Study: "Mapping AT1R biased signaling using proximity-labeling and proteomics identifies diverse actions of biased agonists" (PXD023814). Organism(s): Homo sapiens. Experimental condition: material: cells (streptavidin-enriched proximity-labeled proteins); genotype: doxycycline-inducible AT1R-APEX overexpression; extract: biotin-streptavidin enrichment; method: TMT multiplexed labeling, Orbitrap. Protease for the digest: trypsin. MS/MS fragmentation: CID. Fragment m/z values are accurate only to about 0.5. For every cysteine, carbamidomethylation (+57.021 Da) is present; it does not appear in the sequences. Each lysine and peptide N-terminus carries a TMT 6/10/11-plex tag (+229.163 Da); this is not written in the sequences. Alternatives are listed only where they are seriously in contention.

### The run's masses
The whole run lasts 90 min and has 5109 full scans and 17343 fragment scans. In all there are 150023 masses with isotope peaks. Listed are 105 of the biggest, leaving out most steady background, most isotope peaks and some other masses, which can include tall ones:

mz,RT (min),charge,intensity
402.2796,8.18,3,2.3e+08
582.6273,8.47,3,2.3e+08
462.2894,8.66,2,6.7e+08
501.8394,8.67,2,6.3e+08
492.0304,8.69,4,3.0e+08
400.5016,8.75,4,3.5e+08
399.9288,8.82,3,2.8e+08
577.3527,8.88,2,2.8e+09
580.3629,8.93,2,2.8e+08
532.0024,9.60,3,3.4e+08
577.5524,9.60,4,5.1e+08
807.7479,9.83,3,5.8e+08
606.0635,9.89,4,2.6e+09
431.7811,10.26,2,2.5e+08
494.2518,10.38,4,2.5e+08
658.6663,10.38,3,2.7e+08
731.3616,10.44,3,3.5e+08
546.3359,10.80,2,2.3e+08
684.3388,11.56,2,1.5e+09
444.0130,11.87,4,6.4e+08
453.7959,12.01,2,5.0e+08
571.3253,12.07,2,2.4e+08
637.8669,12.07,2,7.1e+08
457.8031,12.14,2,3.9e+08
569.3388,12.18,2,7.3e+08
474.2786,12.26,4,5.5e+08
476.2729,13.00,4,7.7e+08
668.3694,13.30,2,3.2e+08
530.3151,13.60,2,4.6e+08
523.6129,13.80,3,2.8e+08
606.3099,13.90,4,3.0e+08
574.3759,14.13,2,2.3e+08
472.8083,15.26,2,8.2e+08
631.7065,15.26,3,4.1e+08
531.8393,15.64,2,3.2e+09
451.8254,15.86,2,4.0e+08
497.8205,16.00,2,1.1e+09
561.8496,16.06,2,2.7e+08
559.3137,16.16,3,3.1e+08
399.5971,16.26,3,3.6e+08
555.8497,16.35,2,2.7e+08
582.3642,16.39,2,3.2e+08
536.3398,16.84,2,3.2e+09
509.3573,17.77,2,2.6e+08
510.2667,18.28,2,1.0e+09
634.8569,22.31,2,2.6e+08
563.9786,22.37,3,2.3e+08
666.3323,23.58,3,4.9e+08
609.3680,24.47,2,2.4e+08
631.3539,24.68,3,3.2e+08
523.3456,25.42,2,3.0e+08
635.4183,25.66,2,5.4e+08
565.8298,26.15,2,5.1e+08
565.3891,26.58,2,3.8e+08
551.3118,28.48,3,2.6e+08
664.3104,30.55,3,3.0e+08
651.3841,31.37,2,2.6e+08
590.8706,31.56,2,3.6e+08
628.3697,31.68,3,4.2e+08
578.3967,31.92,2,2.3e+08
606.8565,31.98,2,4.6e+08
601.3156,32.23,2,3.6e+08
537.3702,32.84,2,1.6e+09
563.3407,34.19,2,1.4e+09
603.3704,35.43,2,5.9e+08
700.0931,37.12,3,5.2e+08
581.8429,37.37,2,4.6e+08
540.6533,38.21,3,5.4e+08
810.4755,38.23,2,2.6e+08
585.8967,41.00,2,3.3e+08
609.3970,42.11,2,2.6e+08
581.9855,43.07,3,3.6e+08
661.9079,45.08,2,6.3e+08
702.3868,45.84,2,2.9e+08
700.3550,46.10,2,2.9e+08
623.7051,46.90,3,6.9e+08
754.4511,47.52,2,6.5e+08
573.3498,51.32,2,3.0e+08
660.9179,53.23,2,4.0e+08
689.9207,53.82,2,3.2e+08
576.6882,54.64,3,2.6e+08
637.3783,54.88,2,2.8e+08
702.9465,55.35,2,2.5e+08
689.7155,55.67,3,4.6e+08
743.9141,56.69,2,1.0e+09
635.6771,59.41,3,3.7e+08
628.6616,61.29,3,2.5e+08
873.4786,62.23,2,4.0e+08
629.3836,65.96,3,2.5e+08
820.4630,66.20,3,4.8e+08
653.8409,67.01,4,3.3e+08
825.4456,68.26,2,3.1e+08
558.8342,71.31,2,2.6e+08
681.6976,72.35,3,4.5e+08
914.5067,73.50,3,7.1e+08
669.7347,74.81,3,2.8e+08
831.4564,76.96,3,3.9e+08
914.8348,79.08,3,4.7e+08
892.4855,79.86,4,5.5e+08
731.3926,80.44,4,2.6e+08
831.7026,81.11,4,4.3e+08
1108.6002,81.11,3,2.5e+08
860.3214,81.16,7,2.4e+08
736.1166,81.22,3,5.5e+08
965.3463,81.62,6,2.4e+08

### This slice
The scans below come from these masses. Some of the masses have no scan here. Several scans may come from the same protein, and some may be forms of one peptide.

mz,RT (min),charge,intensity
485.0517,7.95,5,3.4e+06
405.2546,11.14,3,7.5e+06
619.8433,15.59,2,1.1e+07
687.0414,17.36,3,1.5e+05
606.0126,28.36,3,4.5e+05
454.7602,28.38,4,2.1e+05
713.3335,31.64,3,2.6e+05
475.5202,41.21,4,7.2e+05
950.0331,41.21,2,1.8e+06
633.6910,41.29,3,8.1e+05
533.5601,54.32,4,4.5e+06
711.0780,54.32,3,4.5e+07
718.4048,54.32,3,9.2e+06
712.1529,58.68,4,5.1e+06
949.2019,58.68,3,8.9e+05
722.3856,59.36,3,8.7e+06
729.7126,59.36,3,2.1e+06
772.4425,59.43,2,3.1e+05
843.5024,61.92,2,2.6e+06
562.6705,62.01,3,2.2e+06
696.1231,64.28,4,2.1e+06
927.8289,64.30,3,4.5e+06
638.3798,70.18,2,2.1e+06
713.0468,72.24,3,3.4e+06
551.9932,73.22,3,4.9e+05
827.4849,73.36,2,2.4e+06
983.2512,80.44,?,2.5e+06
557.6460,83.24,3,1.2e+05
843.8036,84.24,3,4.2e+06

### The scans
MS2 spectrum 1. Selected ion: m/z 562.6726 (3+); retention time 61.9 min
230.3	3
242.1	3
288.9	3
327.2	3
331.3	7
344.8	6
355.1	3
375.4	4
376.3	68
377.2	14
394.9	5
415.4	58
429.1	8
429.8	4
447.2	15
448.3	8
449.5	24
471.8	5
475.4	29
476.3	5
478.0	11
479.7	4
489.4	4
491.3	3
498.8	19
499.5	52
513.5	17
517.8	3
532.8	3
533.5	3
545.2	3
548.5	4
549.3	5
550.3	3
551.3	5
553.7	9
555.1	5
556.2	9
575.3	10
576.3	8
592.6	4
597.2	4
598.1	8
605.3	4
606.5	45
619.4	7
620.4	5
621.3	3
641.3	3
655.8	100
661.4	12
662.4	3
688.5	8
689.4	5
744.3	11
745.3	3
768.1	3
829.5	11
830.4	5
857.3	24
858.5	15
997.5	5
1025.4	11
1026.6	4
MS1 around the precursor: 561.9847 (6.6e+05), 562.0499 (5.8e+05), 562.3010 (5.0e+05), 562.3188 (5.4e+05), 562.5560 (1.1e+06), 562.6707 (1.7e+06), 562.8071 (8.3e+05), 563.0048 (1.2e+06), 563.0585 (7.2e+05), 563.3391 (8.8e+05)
Interpreted peaks: 376.3 = y1 +K | 475.4 = y2 +V | 661.4 = y3 +W | 829.5 = y5 +PA | 471.8 = y6++ +L | 744.3 = b6 | 857.3 = b7 +L | 478.0 = b8++ +P | 1025.4 = b9 +A | 513.5 = b9++ | 606.5 = b10++ +W | 655.8 = b11++ +V | 415.4 = y5++ or b3 | 377.2 = y1 isotope | 476.3 = y2 isotope | 662.4 = y3 isotope | 745.3 = b6 isotope | 830.4 = y5 isotope | 858.5 = b7 isotope | 1026.6 = b9 isotope
Best hit: GAGSLELPAWVK
Reliability: 98%
Source protein: Paralemmin-3 (PALM3, A6NDB9)

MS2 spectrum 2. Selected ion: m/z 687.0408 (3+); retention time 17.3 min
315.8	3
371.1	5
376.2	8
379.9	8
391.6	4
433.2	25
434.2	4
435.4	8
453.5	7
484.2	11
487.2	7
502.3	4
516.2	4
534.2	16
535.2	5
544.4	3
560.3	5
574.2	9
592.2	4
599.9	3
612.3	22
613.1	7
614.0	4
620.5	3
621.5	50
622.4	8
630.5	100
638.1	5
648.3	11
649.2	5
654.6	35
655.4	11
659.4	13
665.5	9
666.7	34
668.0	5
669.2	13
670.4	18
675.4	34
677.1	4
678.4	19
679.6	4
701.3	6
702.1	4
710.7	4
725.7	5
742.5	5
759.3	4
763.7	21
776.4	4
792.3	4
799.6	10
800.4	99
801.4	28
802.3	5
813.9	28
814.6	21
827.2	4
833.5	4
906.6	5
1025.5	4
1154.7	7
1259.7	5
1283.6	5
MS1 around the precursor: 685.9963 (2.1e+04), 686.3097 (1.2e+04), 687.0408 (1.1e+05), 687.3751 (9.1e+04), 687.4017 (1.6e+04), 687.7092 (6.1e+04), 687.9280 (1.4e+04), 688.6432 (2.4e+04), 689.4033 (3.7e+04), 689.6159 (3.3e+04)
Interpreted peaks: 376.2 = y1 +K | 433.2 = y2 +G | 534.2 = y3 +T | 648.3 = y4 +N | 776.4 = y5 +Q | 1259.7 = y10 | 630.5 = y10++ | 701.3 = b4 | 800.4 = b5 +V | 1025.5 = b8 +PGA | 1154.7 = b9 +E | 1283.6 = b10 +E | 763.7 = b12++ +QN | 813.9 = b13++ +T | 516.2 = y3-H2O | 621.5 = y10-H2O++ | 434.2 = y2 isotope | 535.2 = y3 isotope | 649.2 = y4 isotope | 801.4 = b5 isotope
Best hit: LEQTVPGAEEQNTGK
Reliability: 99%
Source protein: Phosphatase and actin regulator 2 (PHACTR2, O75167)

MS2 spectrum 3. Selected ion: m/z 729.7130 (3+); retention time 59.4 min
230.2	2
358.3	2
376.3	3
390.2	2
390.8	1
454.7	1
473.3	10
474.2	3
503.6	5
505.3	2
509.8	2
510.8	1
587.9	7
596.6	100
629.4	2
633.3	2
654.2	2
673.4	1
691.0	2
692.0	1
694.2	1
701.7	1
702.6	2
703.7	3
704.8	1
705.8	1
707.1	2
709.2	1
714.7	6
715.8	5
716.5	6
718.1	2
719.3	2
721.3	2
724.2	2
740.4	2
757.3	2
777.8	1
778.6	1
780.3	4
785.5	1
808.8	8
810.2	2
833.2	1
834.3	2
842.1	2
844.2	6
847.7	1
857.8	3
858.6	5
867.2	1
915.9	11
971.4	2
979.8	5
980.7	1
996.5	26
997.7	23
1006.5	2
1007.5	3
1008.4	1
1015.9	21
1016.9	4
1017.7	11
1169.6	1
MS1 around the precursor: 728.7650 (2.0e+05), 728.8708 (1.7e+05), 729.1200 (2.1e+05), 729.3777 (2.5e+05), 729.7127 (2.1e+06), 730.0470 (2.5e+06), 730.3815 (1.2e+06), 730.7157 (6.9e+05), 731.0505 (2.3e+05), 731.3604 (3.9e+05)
Interpreted peaks: 376.3 = y1 +K | 473.3 = y2 +P | 757.3 = y5 +QGV | 503.6 = y7++ +PE(+21.98) | 596.6 = y8++ +W | 842.1 = y12++ | 915.9 = y13++ +F | 505.3 = b2 +QF | 996.5 = b6 | 857.8 = b12++ | 474.2 = y2 isotope
Best hit: QFQFTDWPEQGVPK with a sodium ion in place of a proton (+21.982 Da) (unlocalised)
Reliability: 90%
Source protein: Receptor-type tyrosine-protein phosphatase F (PTPRF, P10586) (or a close relative)

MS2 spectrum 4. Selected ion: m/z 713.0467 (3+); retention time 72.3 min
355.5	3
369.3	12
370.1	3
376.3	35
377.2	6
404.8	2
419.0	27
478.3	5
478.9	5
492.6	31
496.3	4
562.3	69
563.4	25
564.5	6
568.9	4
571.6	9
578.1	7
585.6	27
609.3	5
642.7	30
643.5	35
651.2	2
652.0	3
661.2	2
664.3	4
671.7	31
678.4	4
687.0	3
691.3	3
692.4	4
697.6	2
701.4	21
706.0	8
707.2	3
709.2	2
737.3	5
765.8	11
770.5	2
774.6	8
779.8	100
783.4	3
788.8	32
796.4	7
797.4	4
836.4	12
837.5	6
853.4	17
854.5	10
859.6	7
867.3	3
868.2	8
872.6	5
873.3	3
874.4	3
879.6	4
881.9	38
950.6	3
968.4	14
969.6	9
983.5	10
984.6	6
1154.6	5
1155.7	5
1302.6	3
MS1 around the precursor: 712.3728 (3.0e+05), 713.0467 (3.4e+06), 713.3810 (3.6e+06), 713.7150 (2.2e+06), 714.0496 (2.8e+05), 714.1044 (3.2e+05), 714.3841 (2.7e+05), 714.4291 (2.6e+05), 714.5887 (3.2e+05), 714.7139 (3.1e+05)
Interpreted peaks: 376.3 = y1 +K | 562.3 = y2 +W | 796.4 = y4 +SF | 853.4 = y5 +G | 968.4 = y6 +D | 1154.6 = y7 +W | 651.2 = y8++ +F | 496.3 = b2 +EH | 609.3 = b3 +L | 737.3 = b4 +Q | 369.3 = b4++ | 836.4 = b5 +V | 419.0 = b5++ | 983.5 = b6 +F | 492.6 = b6++ | 585.6 = b7++ +W | 671.7 = b9++ +DG | 788.8 = b11++ +SF | 881.9 = b12++ +W | 478.3 = b2-H2O | 377.2 = y1 isotope | 563.4 = y2 isotope | 797.4 = y4 isotope | 837.5 = b5 isotope | 854.5 = y5 isotope | 969.6 = y6 isotope | 984.6 = b6 isotope
Best hit: EHLQVFWDGSFWK
Reliability: 99%
Source protein: Mitotic checkpoint serine/threonine-protein kinase BUB1 beta (BUB1B, O60566)

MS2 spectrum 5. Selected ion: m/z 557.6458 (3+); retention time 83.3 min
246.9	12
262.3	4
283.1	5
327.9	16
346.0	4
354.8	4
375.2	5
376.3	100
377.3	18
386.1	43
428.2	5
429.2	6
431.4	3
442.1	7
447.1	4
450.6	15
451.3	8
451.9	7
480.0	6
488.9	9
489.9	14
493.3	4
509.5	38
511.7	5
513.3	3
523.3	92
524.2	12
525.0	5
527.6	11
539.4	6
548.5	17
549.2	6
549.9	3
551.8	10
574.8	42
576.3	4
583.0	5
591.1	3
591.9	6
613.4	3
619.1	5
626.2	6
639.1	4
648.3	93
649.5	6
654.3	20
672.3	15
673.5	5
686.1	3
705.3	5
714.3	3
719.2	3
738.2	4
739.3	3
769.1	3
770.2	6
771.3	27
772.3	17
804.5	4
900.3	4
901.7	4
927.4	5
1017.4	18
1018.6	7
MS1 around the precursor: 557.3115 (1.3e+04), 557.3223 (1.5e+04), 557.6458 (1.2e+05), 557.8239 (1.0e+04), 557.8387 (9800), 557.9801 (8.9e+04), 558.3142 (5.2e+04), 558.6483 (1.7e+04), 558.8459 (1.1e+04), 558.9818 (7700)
Interpreted peaks: 376.3 = y1 +K | 523.3 = y2 +F | 654.3 = y3 +M | 900.3 = y5 +MD | 450.6 = y5++ | 672.3 = b4 | 771.3 = b5 +V | 386.1 = b5++ | 1017.4 = b7 +MD | 509.5 = b7++ | 574.8 = b8++ +M | 648.3 = b9++ +F | 551.8 = prec-H2O+++ | 377.3 = y1 isotope | 524.2 = y2 isotope | 673.5 = b4 isotope | 772.3 = b5 isotope | 1018.6 = b7 isotope
Best hit: SLELVMDMFK
Reliability: 99%
Source protein: Manganese-dependent ADP-ribose/CDP-alcohol diphosphatase (ADPRM, Q3LIE5)

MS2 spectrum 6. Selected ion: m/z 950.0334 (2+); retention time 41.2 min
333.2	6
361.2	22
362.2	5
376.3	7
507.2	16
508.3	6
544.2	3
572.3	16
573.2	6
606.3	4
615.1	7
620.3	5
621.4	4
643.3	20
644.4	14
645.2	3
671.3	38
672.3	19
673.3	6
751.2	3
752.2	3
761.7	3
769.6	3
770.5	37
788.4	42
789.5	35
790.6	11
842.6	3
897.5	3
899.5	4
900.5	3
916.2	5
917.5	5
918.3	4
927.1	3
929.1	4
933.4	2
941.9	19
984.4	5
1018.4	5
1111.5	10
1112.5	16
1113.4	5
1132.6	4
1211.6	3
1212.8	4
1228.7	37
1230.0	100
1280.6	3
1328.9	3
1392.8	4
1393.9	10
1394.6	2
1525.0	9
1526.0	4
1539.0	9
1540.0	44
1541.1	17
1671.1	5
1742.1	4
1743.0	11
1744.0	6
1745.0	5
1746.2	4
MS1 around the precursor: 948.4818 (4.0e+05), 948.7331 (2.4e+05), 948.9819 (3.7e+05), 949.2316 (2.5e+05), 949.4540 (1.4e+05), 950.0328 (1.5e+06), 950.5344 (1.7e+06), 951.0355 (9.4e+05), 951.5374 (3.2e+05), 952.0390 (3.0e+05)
Interpreted peaks: 376.3 = y1 +K | 507.2 = y2 +M | 620.3 = y3 +I | 788.4 = y5 +PA | 1228.7 = y9 | 615.1 = y9++ | 1539.0 = y12 +PNV | 361.2 = b1 +M | 572.3 = b3 +PN | 671.3 = b4 +V | 1111.5 = b8 | 1392.8 = b11 +PAI | 899.5 = y6-NH3 | 1211.6 = y9-NH3 | 751.2 = b5-NH3 | 333.2 = a1 | 544.2 = a3 | 643.3 = a4 | 941.9 = prec-NH3++ | 362.2 = b1 isotope | 508.3 = y2 isotope | 573.2 = b3 isotope | 672.3 = b4 isotope
Best hit: MPNVPNTQPAIMK
Reliability: 99%
Source protein: Secretory carrier-associated membrane protein 1 (SCAMP1, O15126)

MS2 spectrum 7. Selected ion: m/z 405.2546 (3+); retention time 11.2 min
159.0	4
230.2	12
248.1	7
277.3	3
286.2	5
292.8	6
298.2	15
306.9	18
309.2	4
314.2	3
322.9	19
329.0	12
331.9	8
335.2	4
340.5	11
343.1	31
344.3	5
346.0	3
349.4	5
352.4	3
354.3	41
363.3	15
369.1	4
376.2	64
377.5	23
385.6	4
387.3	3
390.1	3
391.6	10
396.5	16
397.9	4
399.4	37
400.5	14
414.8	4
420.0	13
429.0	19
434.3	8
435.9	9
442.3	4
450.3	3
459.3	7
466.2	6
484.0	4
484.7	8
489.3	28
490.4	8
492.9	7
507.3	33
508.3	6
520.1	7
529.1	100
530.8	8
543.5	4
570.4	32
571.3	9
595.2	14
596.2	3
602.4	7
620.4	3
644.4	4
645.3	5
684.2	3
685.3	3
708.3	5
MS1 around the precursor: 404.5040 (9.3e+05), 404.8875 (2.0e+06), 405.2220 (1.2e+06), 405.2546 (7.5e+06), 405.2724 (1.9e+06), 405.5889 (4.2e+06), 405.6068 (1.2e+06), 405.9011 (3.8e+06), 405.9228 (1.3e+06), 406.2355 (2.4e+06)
Interpreted peaks: nothing assigned
Best hit: no peptide assigned

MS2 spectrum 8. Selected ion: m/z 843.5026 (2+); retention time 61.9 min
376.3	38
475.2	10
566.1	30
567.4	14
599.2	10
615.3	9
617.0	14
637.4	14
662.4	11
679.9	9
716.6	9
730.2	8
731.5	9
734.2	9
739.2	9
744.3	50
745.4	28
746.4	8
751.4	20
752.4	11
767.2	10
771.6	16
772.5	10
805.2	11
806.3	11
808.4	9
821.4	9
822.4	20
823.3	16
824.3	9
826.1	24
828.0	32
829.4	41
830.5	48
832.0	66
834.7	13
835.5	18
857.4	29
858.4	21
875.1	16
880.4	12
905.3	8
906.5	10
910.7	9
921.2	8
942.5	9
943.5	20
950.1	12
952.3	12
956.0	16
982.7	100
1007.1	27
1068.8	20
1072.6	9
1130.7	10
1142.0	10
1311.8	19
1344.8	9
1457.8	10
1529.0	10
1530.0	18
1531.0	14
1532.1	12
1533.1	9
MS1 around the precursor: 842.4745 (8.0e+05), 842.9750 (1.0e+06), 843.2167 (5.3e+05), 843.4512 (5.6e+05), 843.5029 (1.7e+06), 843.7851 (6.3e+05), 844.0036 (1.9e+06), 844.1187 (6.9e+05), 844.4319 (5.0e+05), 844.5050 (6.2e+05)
Same neutral mass as scan 1, at another charge and at about the same time. Shared peaks include scan 1's b6, b7, y1, y2 and y5.
Interpreted peaks: 376.3 = y1 +K | 475.2 = y2 +V | 829.4 = y5 +PAW | 942.5 = y6 +L | 615.3 = b5 | 744.3 = b6 +E | 857.4 = b7 +L | 834.7 = prec-H2O++ | 745.4 = b6 isotope
Best hit: GAGSLELPAWVK
Reliability: 90%
Source protein: Paralemmin-3 (PALM3, A6NDB9)

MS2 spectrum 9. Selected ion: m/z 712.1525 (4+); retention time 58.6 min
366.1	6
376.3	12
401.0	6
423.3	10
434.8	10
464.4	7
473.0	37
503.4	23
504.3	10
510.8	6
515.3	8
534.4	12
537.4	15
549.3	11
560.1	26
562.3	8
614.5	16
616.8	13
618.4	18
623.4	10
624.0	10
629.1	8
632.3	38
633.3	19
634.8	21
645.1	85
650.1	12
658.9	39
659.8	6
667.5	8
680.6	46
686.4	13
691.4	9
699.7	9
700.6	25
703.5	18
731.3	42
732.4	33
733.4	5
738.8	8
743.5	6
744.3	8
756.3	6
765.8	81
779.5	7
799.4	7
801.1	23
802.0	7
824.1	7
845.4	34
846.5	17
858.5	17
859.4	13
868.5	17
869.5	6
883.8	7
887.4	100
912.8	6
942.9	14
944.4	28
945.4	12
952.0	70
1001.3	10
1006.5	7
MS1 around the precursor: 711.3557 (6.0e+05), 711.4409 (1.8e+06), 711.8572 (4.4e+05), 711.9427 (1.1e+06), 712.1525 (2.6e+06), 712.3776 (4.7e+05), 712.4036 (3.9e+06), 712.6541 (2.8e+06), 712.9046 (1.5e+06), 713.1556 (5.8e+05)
Interpreted peaks: 376.3 = y1 +K | 504.3 = y2 +Q | 618.4 = y3 +N | 868.5 = y5 +HL | 434.8 = y5++ | 503.4 = y6++ +H | 473.0 = y11+++ | 765.8 = y12++ +L | 801.1 = y13++ +A | 858.5 = y14++ +D | 887.4 = y15++ +G | 952.0 = y16++ +E | 1001.3 = y17++ +V | 632.3 = b4 | 845.4 = b6 +VN | 944.4 = b7 +V | 658.9 = b11++ | 779.5 = b14++ +LGA | 515.3 = b3-H2O | 731.3 = y4 or b5 | 633.3 = b4 isotope | 846.5 = b6 isotope | 869.5 = y5 isotope | 945.4 = b7 isotope
Best hit: TTTVVNVEGDALGAGILHHLNQK
Reliability: 99%
Source protein: Neutral amino acid transporter A (SLC1A4, P43007)

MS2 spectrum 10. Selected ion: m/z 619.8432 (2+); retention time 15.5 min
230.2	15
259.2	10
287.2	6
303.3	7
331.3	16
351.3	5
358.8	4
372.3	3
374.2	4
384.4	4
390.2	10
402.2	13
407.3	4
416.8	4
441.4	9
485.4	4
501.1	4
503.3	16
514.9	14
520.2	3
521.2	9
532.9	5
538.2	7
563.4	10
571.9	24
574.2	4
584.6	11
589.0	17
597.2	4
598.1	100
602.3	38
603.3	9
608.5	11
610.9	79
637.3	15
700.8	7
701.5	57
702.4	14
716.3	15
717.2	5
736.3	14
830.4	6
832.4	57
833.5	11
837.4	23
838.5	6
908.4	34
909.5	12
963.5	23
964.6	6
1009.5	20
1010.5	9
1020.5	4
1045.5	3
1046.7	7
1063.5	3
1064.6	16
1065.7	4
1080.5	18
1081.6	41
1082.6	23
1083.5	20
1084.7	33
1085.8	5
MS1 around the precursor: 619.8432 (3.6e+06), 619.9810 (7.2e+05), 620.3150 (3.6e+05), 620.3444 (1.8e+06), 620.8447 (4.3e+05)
Interpreted peaks: 407.3 = y3 +MTR | 538.2 = y4 +M | 637.3 = y5 +V | 736.3 = y6 +V | 837.4 = y7 +T | 908.4 = y8 +A | 331.3 = b1 +T | 402.2 = b2 +A | 503.3 = b3 +T | 602.3 = b4 +V | 701.5 = b5 +V | 832.4 = b6 +M | 963.5 = b7 +M | 1064.6 = b8 +T | 259.2 = y2-NH3 | 390.2 = y3-NH3 | 520.2 = y4-H2O | 521.2 = y4-NH3 | 485.4 = b3-H2O | 1046.7 = b8-H2O | 303.3 = a1 | 374.2 = a2 | 610.9 = prec-H2O++ | 603.3 = b4 isotope | 702.4 = b5 isotope | 833.5 = b6 isotope | 838.5 = y7 isotope | 909.5 = y8 isotope | 964.6 = b7 isotope | 1065.7 = b8 isotope
Best hit: TATVVMMTR
Reliability: 99%
Source protein: Receptor-type tyrosine-protein phosphatase F (PTPRF, P10586)

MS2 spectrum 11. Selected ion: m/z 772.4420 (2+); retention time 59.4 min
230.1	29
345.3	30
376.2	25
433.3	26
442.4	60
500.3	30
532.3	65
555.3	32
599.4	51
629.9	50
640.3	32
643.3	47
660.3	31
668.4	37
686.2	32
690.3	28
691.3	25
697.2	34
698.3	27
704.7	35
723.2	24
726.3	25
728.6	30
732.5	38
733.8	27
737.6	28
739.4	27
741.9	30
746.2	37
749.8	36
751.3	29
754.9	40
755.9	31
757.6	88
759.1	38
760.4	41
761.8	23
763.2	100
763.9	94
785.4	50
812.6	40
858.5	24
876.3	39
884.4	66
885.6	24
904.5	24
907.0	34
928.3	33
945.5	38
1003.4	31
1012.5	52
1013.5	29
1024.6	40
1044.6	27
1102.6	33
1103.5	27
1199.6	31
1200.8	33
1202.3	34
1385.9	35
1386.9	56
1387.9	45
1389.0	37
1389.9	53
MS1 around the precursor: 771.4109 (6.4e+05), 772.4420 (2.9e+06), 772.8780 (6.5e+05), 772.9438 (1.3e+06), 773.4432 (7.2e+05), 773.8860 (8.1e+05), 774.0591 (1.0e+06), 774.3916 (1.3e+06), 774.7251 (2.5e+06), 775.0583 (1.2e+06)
Interpreted peaks: 345.3 = y3 +GLR | 660.3 = y5 +WE | 858.5 = y7 +VV | 945.5 = y8 +S | 1044.6 = y9 +V | 500.3 = b4 | 599.4 = b5 +V | 686.2 = b6 +S | 785.4 = b7 +V | 884.4 = b8 +V | 1199.6 = b10 +WE | 763.2 = prec-H2O++
Best hit: GGGVVSVVWEGLR
Reliability: 99%
Source protein: Paralemmin-3 (PALM3, A6NDB9)

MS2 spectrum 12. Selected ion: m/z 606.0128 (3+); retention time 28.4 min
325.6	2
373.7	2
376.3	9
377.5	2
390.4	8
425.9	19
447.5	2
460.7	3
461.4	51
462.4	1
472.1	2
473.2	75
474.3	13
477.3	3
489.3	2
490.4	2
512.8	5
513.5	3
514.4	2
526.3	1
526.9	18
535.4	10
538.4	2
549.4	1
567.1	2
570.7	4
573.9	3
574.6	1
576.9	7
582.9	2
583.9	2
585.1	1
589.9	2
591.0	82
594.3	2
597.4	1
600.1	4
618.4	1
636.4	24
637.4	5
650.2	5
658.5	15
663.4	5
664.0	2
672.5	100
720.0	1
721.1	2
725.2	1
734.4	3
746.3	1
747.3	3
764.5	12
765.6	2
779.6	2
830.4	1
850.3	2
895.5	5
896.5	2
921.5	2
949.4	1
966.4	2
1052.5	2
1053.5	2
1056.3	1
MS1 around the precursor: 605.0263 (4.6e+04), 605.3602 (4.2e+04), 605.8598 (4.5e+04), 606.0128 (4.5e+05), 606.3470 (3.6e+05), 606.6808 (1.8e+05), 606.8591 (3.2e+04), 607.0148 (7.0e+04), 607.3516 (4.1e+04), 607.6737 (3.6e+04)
Interpreted peaks: 376.3 = y1 +K | 473.2 = y2 +P | 636.4 = y3 +Y | 764.5 = y4 +Q | 895.5 = y5 +M | 966.4 = y6 +A | 513.5 = b3 +GIL | 390.4 = b5++ +HE | 425.9 = b6++ +A | 461.4 = b7++ +A | 526.9 = b8++ +M | 591.0 = b9++ +Q | 672.5 = b10++ +Y | 721.1 = b11++ +P | 747.3 = y4-NH3 | 663.4 = b10-H2O++ | 600.1 = prec-H2O+++ | 377.5 = y1 isotope | 474.3 = y2 isotope | 637.4 = y3 isotope | 896.5 = y5 isotope
Best hit: GILHEAAMQYPK
Reliability: 99%
Source protein: Dedicator of cytokinesis protein 9 (DOCK9, Q9BZ29)

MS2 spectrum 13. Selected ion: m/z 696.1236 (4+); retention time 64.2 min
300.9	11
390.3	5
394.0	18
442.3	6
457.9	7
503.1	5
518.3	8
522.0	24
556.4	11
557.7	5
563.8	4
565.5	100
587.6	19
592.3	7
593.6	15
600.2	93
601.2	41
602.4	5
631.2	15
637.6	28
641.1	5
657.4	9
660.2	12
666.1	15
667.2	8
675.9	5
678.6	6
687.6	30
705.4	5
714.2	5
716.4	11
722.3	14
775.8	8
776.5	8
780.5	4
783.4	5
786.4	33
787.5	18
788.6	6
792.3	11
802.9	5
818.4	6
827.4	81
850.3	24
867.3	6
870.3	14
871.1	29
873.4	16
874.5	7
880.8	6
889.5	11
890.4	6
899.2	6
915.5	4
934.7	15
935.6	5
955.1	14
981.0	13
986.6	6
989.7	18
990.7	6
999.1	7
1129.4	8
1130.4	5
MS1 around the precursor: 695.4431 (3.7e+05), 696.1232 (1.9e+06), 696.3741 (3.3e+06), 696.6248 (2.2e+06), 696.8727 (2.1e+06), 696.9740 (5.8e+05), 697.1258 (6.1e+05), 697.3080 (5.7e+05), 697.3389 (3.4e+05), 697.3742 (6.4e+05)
Interpreted peaks: 390.3 = y4 | 503.1 = y5 +I | 600.2 = y6 +P | 873.4 = y8 +SW | 666.1 = y13++ | 827.4 = y16++ +PQP | 870.3 = y17++ +S | 934.7 = y18++ +Q | 442.3 = b2 +IV | 657.4 = b5 +SAG | 1129.4 = b9 | 565.5 = b9++ | 775.8 = b13++ | 955.1 = b17++ | 705.4 = y14-H2O++ | 889.5 = b16-H2O++ | 300.9 = y6++ or b4++ | 394.0 = y7++ or b6++ | 786.4 = y7 or b6 | 989.7 = b18-H2O++ or y19-H2O++ | 601.2 = y6 isotope | 874.5 = y8 isotope | 1130.4 = b9 isotope
Best hit: IVSAGEQQSPQPVSSALSWPITGGR
Reliability: 99%
Source protein: Lethal(2) giant larvae protein homolog 1 (LLGL1, Q15334)

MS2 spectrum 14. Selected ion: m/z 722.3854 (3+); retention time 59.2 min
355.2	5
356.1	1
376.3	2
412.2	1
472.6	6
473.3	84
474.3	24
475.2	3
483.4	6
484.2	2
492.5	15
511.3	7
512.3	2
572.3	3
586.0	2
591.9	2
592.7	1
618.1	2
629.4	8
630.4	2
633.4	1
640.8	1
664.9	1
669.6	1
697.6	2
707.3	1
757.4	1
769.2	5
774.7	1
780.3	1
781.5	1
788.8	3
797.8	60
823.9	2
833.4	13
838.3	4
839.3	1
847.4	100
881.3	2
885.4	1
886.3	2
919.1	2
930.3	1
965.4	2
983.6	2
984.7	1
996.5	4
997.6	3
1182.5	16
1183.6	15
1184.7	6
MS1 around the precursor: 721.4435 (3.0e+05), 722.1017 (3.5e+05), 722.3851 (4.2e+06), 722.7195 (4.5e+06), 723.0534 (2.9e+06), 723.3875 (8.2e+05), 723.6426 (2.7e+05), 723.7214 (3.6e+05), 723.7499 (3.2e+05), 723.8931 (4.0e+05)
Relative to scan 3, the neutral mass is about 21.98 Da lighter. Shared peaks include scan 3's b6, y1 and y2. Shifted by that mass, divided by the ion's charge: scan 3's y7++ to 492.5.
Interpreted peaks: 376.3 = y1 +K | 473.3 = y2 +P | 572.3 = y3 +V | 629.4 = y4 +G | 983.6 = y7 +PEQ | 492.5 = y7++ | 881.3 = b5 | 996.5 = b6 +D | 1182.5 = b7 +W | 591.9 = b7++ | 797.8 = b11++ | 847.4 = b12++ +V | 483.4 = y7-H2O++ | 474.3 = y2 isotope | 630.4 = y4 isotope | 984.7 = y7 isotope | 997.6 = b6 isotope
Best hit: QFQFTDWPEQGVPK
Reliability: 99%
Source protein: Receptor-type tyrosine-protein phosphatase F (PTPRF, P10586) (or a close relative)

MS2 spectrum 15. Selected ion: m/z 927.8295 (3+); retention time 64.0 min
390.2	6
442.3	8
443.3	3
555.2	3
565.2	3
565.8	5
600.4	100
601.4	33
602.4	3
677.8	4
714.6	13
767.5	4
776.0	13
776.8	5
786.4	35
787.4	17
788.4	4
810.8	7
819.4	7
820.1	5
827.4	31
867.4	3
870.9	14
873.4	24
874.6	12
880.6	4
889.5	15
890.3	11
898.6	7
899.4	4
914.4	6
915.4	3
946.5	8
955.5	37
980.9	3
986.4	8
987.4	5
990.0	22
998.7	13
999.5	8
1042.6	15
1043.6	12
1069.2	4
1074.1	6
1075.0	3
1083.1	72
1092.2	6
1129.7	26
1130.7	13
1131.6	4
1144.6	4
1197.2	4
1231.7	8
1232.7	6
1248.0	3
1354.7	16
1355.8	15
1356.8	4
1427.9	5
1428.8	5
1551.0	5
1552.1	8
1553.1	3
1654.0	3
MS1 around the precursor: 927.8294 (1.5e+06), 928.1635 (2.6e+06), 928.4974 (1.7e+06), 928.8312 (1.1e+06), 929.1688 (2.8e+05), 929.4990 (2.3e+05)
The same neutral mass as scan 13, in a different charge state and at about the same time. The peaks in common include that scan's b2, b9, b13++, b17++, y4, y8 and y16++.
Interpreted peaks: 390.2 = y4 | 786.4 = y7 +WPI | 873.4 = y8 +S | 986.4 = y9 +L | 1144.6 = y11 +SA | 1231.7 = y12 +S | 1427.9 = y14 +PV | 714.6 = y14++ | 827.4 = y16++ +PQ | 870.9 = y17++ +S | 442.3 = b2 +IV | 914.4 = b7 | 1042.6 = b8 +Q | 1129.7 = b9 +S | 1354.7 = b11 +PQ | 776.0 = b13++ +PV | 819.4 = b14++ +S | 898.6 = b16++ +SA | 955.5 = b17++ +L | 889.5 = b16-H2O++ | 600.4 = y6 or b4 | 998.7 = y19++ or b18++ | 443.3 = b2 isotope | 787.4 = y7 isotope | 874.6 = y8 isotope | 915.4 = b7 isotope | 987.4 = y9 isotope | 1043.6 = b8 isotope | 1130.7 = b9 isotope | 1232.7 = y12 isotope | 1355.8 = b11 isotope | 1428.8 = y14 isotope
Best hit: IVSAGEQQSPQPVSSALSWPITGGR
Reliability: 99%
Source protein: Lethal(2) giant larvae protein homolog 1 (LLGL1, Q15334)

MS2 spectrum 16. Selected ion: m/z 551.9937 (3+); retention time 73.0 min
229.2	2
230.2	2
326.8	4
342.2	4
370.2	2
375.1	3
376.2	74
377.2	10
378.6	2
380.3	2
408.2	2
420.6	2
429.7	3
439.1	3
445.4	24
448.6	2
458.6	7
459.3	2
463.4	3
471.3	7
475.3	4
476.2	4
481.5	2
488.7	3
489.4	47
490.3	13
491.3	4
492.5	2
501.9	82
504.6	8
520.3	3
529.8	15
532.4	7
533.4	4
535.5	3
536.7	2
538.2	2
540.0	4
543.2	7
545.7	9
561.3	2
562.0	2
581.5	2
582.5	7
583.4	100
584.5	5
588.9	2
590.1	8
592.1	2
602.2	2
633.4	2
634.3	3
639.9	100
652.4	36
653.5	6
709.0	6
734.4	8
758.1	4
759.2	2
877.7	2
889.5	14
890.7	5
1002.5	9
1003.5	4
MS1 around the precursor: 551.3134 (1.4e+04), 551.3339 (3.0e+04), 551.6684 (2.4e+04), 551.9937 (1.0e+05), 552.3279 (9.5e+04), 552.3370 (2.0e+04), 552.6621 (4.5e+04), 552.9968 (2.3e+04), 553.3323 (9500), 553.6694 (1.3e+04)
Interpreted peaks: 376.2 = y1 +K | 489.4 = y2 +L | 652.4 = y3 +Y | 889.5 = b6 | 445.4 = b6++ | 1002.5 = b7 +L | 501.9 = b7++ | 583.4 = b8++ +Y | 639.9 = b9++ +L | 377.2 = y1 isotope | 490.3 = y2 isotope | 653.5 = y3 isotope | 1003.5 = b7 isotope
Best hit: SNIVDMLYLK
Reliability: 98%
Source protein: Metal transporter CNNM3 (CNNM3, Q8NE01)

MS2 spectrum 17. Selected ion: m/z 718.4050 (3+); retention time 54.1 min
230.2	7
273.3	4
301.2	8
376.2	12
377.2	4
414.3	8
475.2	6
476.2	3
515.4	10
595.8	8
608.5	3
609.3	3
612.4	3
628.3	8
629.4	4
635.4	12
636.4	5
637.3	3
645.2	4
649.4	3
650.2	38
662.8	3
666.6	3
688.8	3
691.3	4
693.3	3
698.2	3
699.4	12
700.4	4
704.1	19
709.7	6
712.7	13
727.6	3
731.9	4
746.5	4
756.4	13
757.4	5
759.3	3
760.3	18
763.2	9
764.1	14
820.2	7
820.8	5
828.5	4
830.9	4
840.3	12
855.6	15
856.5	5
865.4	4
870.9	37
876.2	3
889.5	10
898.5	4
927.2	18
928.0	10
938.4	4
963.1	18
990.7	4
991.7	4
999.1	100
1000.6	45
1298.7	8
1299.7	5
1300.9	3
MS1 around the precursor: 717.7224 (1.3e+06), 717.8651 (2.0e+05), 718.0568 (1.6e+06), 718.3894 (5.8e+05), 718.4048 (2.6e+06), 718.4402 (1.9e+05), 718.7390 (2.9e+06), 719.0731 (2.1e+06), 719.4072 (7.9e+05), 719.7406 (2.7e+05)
Interpreted peaks: nothing assigned
Best hit: not identified

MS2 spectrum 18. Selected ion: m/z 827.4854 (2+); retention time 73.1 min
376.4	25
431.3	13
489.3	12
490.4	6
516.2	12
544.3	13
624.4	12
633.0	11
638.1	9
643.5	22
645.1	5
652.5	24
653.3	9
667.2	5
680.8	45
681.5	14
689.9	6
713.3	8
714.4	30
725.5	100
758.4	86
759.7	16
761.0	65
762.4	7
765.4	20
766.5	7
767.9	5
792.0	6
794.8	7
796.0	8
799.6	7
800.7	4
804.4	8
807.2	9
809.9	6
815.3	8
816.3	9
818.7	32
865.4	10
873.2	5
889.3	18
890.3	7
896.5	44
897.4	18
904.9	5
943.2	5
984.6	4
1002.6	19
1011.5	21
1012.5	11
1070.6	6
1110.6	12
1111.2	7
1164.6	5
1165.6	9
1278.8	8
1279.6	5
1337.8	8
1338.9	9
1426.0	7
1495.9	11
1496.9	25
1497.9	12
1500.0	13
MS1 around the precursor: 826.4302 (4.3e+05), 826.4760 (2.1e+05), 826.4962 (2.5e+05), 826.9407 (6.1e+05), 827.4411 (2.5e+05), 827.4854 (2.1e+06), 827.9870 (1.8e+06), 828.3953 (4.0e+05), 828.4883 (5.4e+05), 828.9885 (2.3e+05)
The same neutral mass as scan 16, at another charge and at about the same time. Shared peaks include that scan's b6, b7, y1, y2 and y3.
Interpreted peaks: 376.4 = y1 +K | 489.3 = y2 +L | 652.5 = y3 +Y | 765.4 = y4 +L | 896.5 = y5 +M | 1011.5 = y6 +D | 1110.6 = y7 +V | 1337.8 = y9 +NI | 431.3 = b2 +SN | 544.3 = b3 +I | 643.5 = b4 +V | 758.4 = b5 +D | 889.3 = b6 +M | 1002.6 = b7 +L | 1165.6 = b8 +Y | 1278.8 = b9 +L | 984.6 = b7-H2O | 516.2 = a3 | 818.7 = prec-H2O++ | 653.3 = y3 isotope | 766.5 = y4 isotope | 890.3 = b6 isotope | 897.4 = y5 isotope | 1012.5 = y6 isotope
Best hit: SNIVDMLYLK
Reliability: 99%
Source protein: Metal transporter CNNM3 (CNNM3, Q8NE01)

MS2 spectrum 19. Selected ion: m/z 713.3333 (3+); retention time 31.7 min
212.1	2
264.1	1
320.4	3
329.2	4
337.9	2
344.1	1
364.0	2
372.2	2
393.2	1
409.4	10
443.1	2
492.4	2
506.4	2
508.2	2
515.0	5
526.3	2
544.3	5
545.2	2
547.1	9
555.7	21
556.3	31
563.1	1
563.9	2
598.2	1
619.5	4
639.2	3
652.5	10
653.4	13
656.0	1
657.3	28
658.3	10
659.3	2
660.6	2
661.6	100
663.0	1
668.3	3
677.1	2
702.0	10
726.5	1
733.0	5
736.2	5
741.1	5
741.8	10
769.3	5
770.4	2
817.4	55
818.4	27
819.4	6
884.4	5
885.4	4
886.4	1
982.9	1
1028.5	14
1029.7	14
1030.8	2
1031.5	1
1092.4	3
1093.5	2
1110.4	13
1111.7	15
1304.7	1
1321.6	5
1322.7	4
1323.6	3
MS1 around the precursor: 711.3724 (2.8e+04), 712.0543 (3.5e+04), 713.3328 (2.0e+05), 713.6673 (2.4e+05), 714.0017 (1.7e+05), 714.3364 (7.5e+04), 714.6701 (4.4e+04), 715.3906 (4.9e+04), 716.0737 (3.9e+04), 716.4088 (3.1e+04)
Interpreted peaks: 668.3 = y5 | 769.3 = y6 +T | 884.4 = y7 +D | 1110.4 = y9 +PE | 555.7 = y9++ | 1321.6 = y11 +PN | 661.6 = y11++ | 741.1 = y12++ +C | 544.3 = b3 +NVT | 657.3 = b4 +I | 817.4 = b5 +C | 409.4 = b5++ | 1028.5 = b7 +PN | 736.2 = b11++ | 1092.4 = y9-H2O | 652.5 = y11-H2O++ | 547.1 = y9-H2O++ or y9-NH3++ | 545.2 = b3 isotope | 658.3 = b4 isotope | 770.4 = y6 isotope | 818.4 = b5 isotope | 885.4 = y7 isotope | 1093.5 = y9-H2O isotope | 1322.7 = y11 isotope
Best hit: NVTICPNPEDTCDFAR
Reliability: 99%
Source protein: Mitotic checkpoint serine/threonine-protein kinase BUB1 beta (BUB1B, O60566)

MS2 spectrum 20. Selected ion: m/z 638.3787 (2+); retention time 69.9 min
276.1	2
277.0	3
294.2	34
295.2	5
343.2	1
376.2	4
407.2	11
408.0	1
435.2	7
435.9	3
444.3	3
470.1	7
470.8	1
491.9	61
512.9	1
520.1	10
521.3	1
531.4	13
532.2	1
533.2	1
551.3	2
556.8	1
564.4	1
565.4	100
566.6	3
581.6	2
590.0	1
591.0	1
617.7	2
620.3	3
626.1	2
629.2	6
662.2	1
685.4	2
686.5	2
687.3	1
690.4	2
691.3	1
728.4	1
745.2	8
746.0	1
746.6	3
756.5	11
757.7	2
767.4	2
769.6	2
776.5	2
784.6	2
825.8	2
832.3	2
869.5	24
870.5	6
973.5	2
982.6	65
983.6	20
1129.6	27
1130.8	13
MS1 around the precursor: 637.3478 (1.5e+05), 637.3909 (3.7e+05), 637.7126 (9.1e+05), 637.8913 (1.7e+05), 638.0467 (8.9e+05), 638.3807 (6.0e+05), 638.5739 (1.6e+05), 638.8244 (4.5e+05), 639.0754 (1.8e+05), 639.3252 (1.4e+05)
Interpreted peaks: 294.2 = y2 +FQ | 407.2 = y3 +L | 520.1 = y4 +L | 832.3 = y8 | 444.3 = b2 +LT | 531.4 = b3 +S | 685.4 = b5 +PG | 756.5 = b6 +A | 869.5 = b7 +L | 982.6 = b8 +L | 1129.6 = b9 +F | 276.1 = y2-H2O | 521.3 = y4 isotope | 532.2 = b3 isotope | 870.5 = b7 isotope | 983.6 = b8 isotope | 1130.8 = b9 isotope
Best hit: LTSPGALLFQ
Reliability: 99%
Source protein: Mitotic checkpoint serine/threonine-protein kinase BUB1 beta (BUB1B, O60566)

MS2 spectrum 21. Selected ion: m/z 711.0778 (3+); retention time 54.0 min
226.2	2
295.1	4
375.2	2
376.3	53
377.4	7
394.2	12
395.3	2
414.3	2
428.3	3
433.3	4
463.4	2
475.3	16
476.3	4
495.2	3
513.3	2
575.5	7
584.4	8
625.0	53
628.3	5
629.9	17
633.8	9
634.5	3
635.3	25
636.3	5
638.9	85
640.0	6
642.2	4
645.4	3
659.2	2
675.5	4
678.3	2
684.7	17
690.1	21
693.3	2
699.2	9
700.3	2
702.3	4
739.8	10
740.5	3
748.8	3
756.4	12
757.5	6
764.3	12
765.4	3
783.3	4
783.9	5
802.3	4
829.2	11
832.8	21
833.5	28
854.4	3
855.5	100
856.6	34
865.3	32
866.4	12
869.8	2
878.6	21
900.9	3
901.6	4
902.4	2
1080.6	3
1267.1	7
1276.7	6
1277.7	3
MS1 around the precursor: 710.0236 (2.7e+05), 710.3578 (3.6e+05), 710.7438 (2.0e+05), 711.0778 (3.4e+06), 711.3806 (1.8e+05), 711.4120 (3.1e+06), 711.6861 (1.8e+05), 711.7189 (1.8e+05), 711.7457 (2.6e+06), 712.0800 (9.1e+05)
Interpreted peaks: 376.3 = y1 +K | 475.3 = y2 +V | 635.3 = y3 +C | 764.3 = y4 +E | 865.3 = y5 +T | 433.3 = y5++ | 1276.7 = y9 | 638.9 = y9++ | 414.3 = b2 +AI | 628.3 = b4 +TI | 699.2 = b5 +A | 756.4 = b6 +G | 855.5 = b7 +V | 1080.6 = b9 +PQ | 584.4 = b10++ +S | 633.8 = b11++ +V | 684.7 = b12++ +T | 829.2 = b14++ +EC | 878.6 = b15++ +V | 629.9 = y9-H2O++ | 625.0 = b11-H2O++ | 739.8 = b13-H2O++ | 377.4 = y1 isotope | 476.3 = y2 isotope | 636.3 = y3 isotope | 700.3 = b5 isotope | 757.5 = b6 isotope | 765.4 = y4 isotope | 856.6 = b7 isotope | 866.4 = y5 isotope | 1277.7 = y9 isotope
Best hit: AITIAGVPQSVTECVK
Reliability: 99%
Source protein: Poly(rC)-binding protein 1 (PCBP1, Q15365)

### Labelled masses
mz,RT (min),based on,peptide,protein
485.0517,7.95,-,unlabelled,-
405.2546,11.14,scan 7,unlabelled,-
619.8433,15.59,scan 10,TATVVMMTR,PTPRF
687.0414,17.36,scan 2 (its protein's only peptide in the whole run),LEQTVPGAEEQNTGK,PHACTR2 (rests on one peptide)
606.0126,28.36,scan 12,GILHEAAMQYPK,DOCK9
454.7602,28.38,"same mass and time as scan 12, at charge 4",GILHEAAMQYPK,DOCK9
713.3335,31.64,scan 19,NVTICPNPEDTCDFAR,BUB1B
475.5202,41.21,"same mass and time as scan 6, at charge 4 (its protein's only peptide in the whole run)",MPNVPNTQPAIMK,SCAMP1 (rests on one peptide)
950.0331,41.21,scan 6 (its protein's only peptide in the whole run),MPNVPNTQPAIMK,SCAMP1 (rests on one peptide)
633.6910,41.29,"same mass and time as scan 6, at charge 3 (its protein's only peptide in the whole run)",MPNVPNTQPAIMK,SCAMP1 (rests on one peptide)
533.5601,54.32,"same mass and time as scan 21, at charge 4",AITIAGVPQSVTECVK,PCBP1
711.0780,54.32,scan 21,AITIAGVPQSVTECVK,PCBP1
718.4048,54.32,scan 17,unlabelled,-
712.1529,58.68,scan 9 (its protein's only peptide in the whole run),TTTVVNVEGDALGAGILHHLNQK,SLC1A4 (rests on one peptide)
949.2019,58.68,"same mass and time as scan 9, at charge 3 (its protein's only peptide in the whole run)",TTTVVNVEGDALGAGILHHLNQK,SLC1A4 (rests on one peptide)
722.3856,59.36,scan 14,QFQFTDWPEQGVPK,PTPRF (or a close relative)
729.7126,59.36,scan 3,"QFQFTDWPEQGVPK plus a sodium ion in place of a proton (+21.982 Da), site not determined",PTPRF (or a close relative)
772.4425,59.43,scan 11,GGGVVSVVWEGLR,PALM3
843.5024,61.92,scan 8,GAGSLELPAWVK,PALM3
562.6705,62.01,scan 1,GAGSLELPAWVK,PALM3
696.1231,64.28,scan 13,IVSAGEQQSPQPVSSALSWPITGGR,LLGL1
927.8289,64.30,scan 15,IVSAGEQQSPQPVSSALSWPITGGR,LLGL1
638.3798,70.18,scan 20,LTSPGALLFQ,BUB1B
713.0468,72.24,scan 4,EHLQVFWDGSFWK,BUB1B
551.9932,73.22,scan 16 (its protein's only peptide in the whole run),SNIVDMLYLK,CNNM3 (rests on one peptide)
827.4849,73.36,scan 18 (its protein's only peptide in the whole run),SNIVDMLYLK,CNNM3 (rests on one peptide)
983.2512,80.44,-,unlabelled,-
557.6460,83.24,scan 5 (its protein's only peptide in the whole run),SLELVMDMFK,ADPRM (rests on one peptide)
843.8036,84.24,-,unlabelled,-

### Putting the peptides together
- Scans 1, 8 and 11: 2 peptides of Paralemmin-3 (PALM3, A6NDB9). These scans cover residues 214-226 and 257-268 of its 673 residues.
- Scans 3, 10 and 14: 2 peptides of Receptor-type tyrosine-protein phosphatase F (PTPRF, P10586). These scans cover residues 1443-1451 and 1797-1810 of its 1907 residues. 1 of the peptides could also come from a close relative.
- Scans 4, 19 and 20: 3 peptides of Mitotic checkpoint serine/threonine-protein kinase BUB1 beta (BUB1B, O60566). These scans cover residues 598-613, 967-979 and 1041-1050 of its 1050 residues.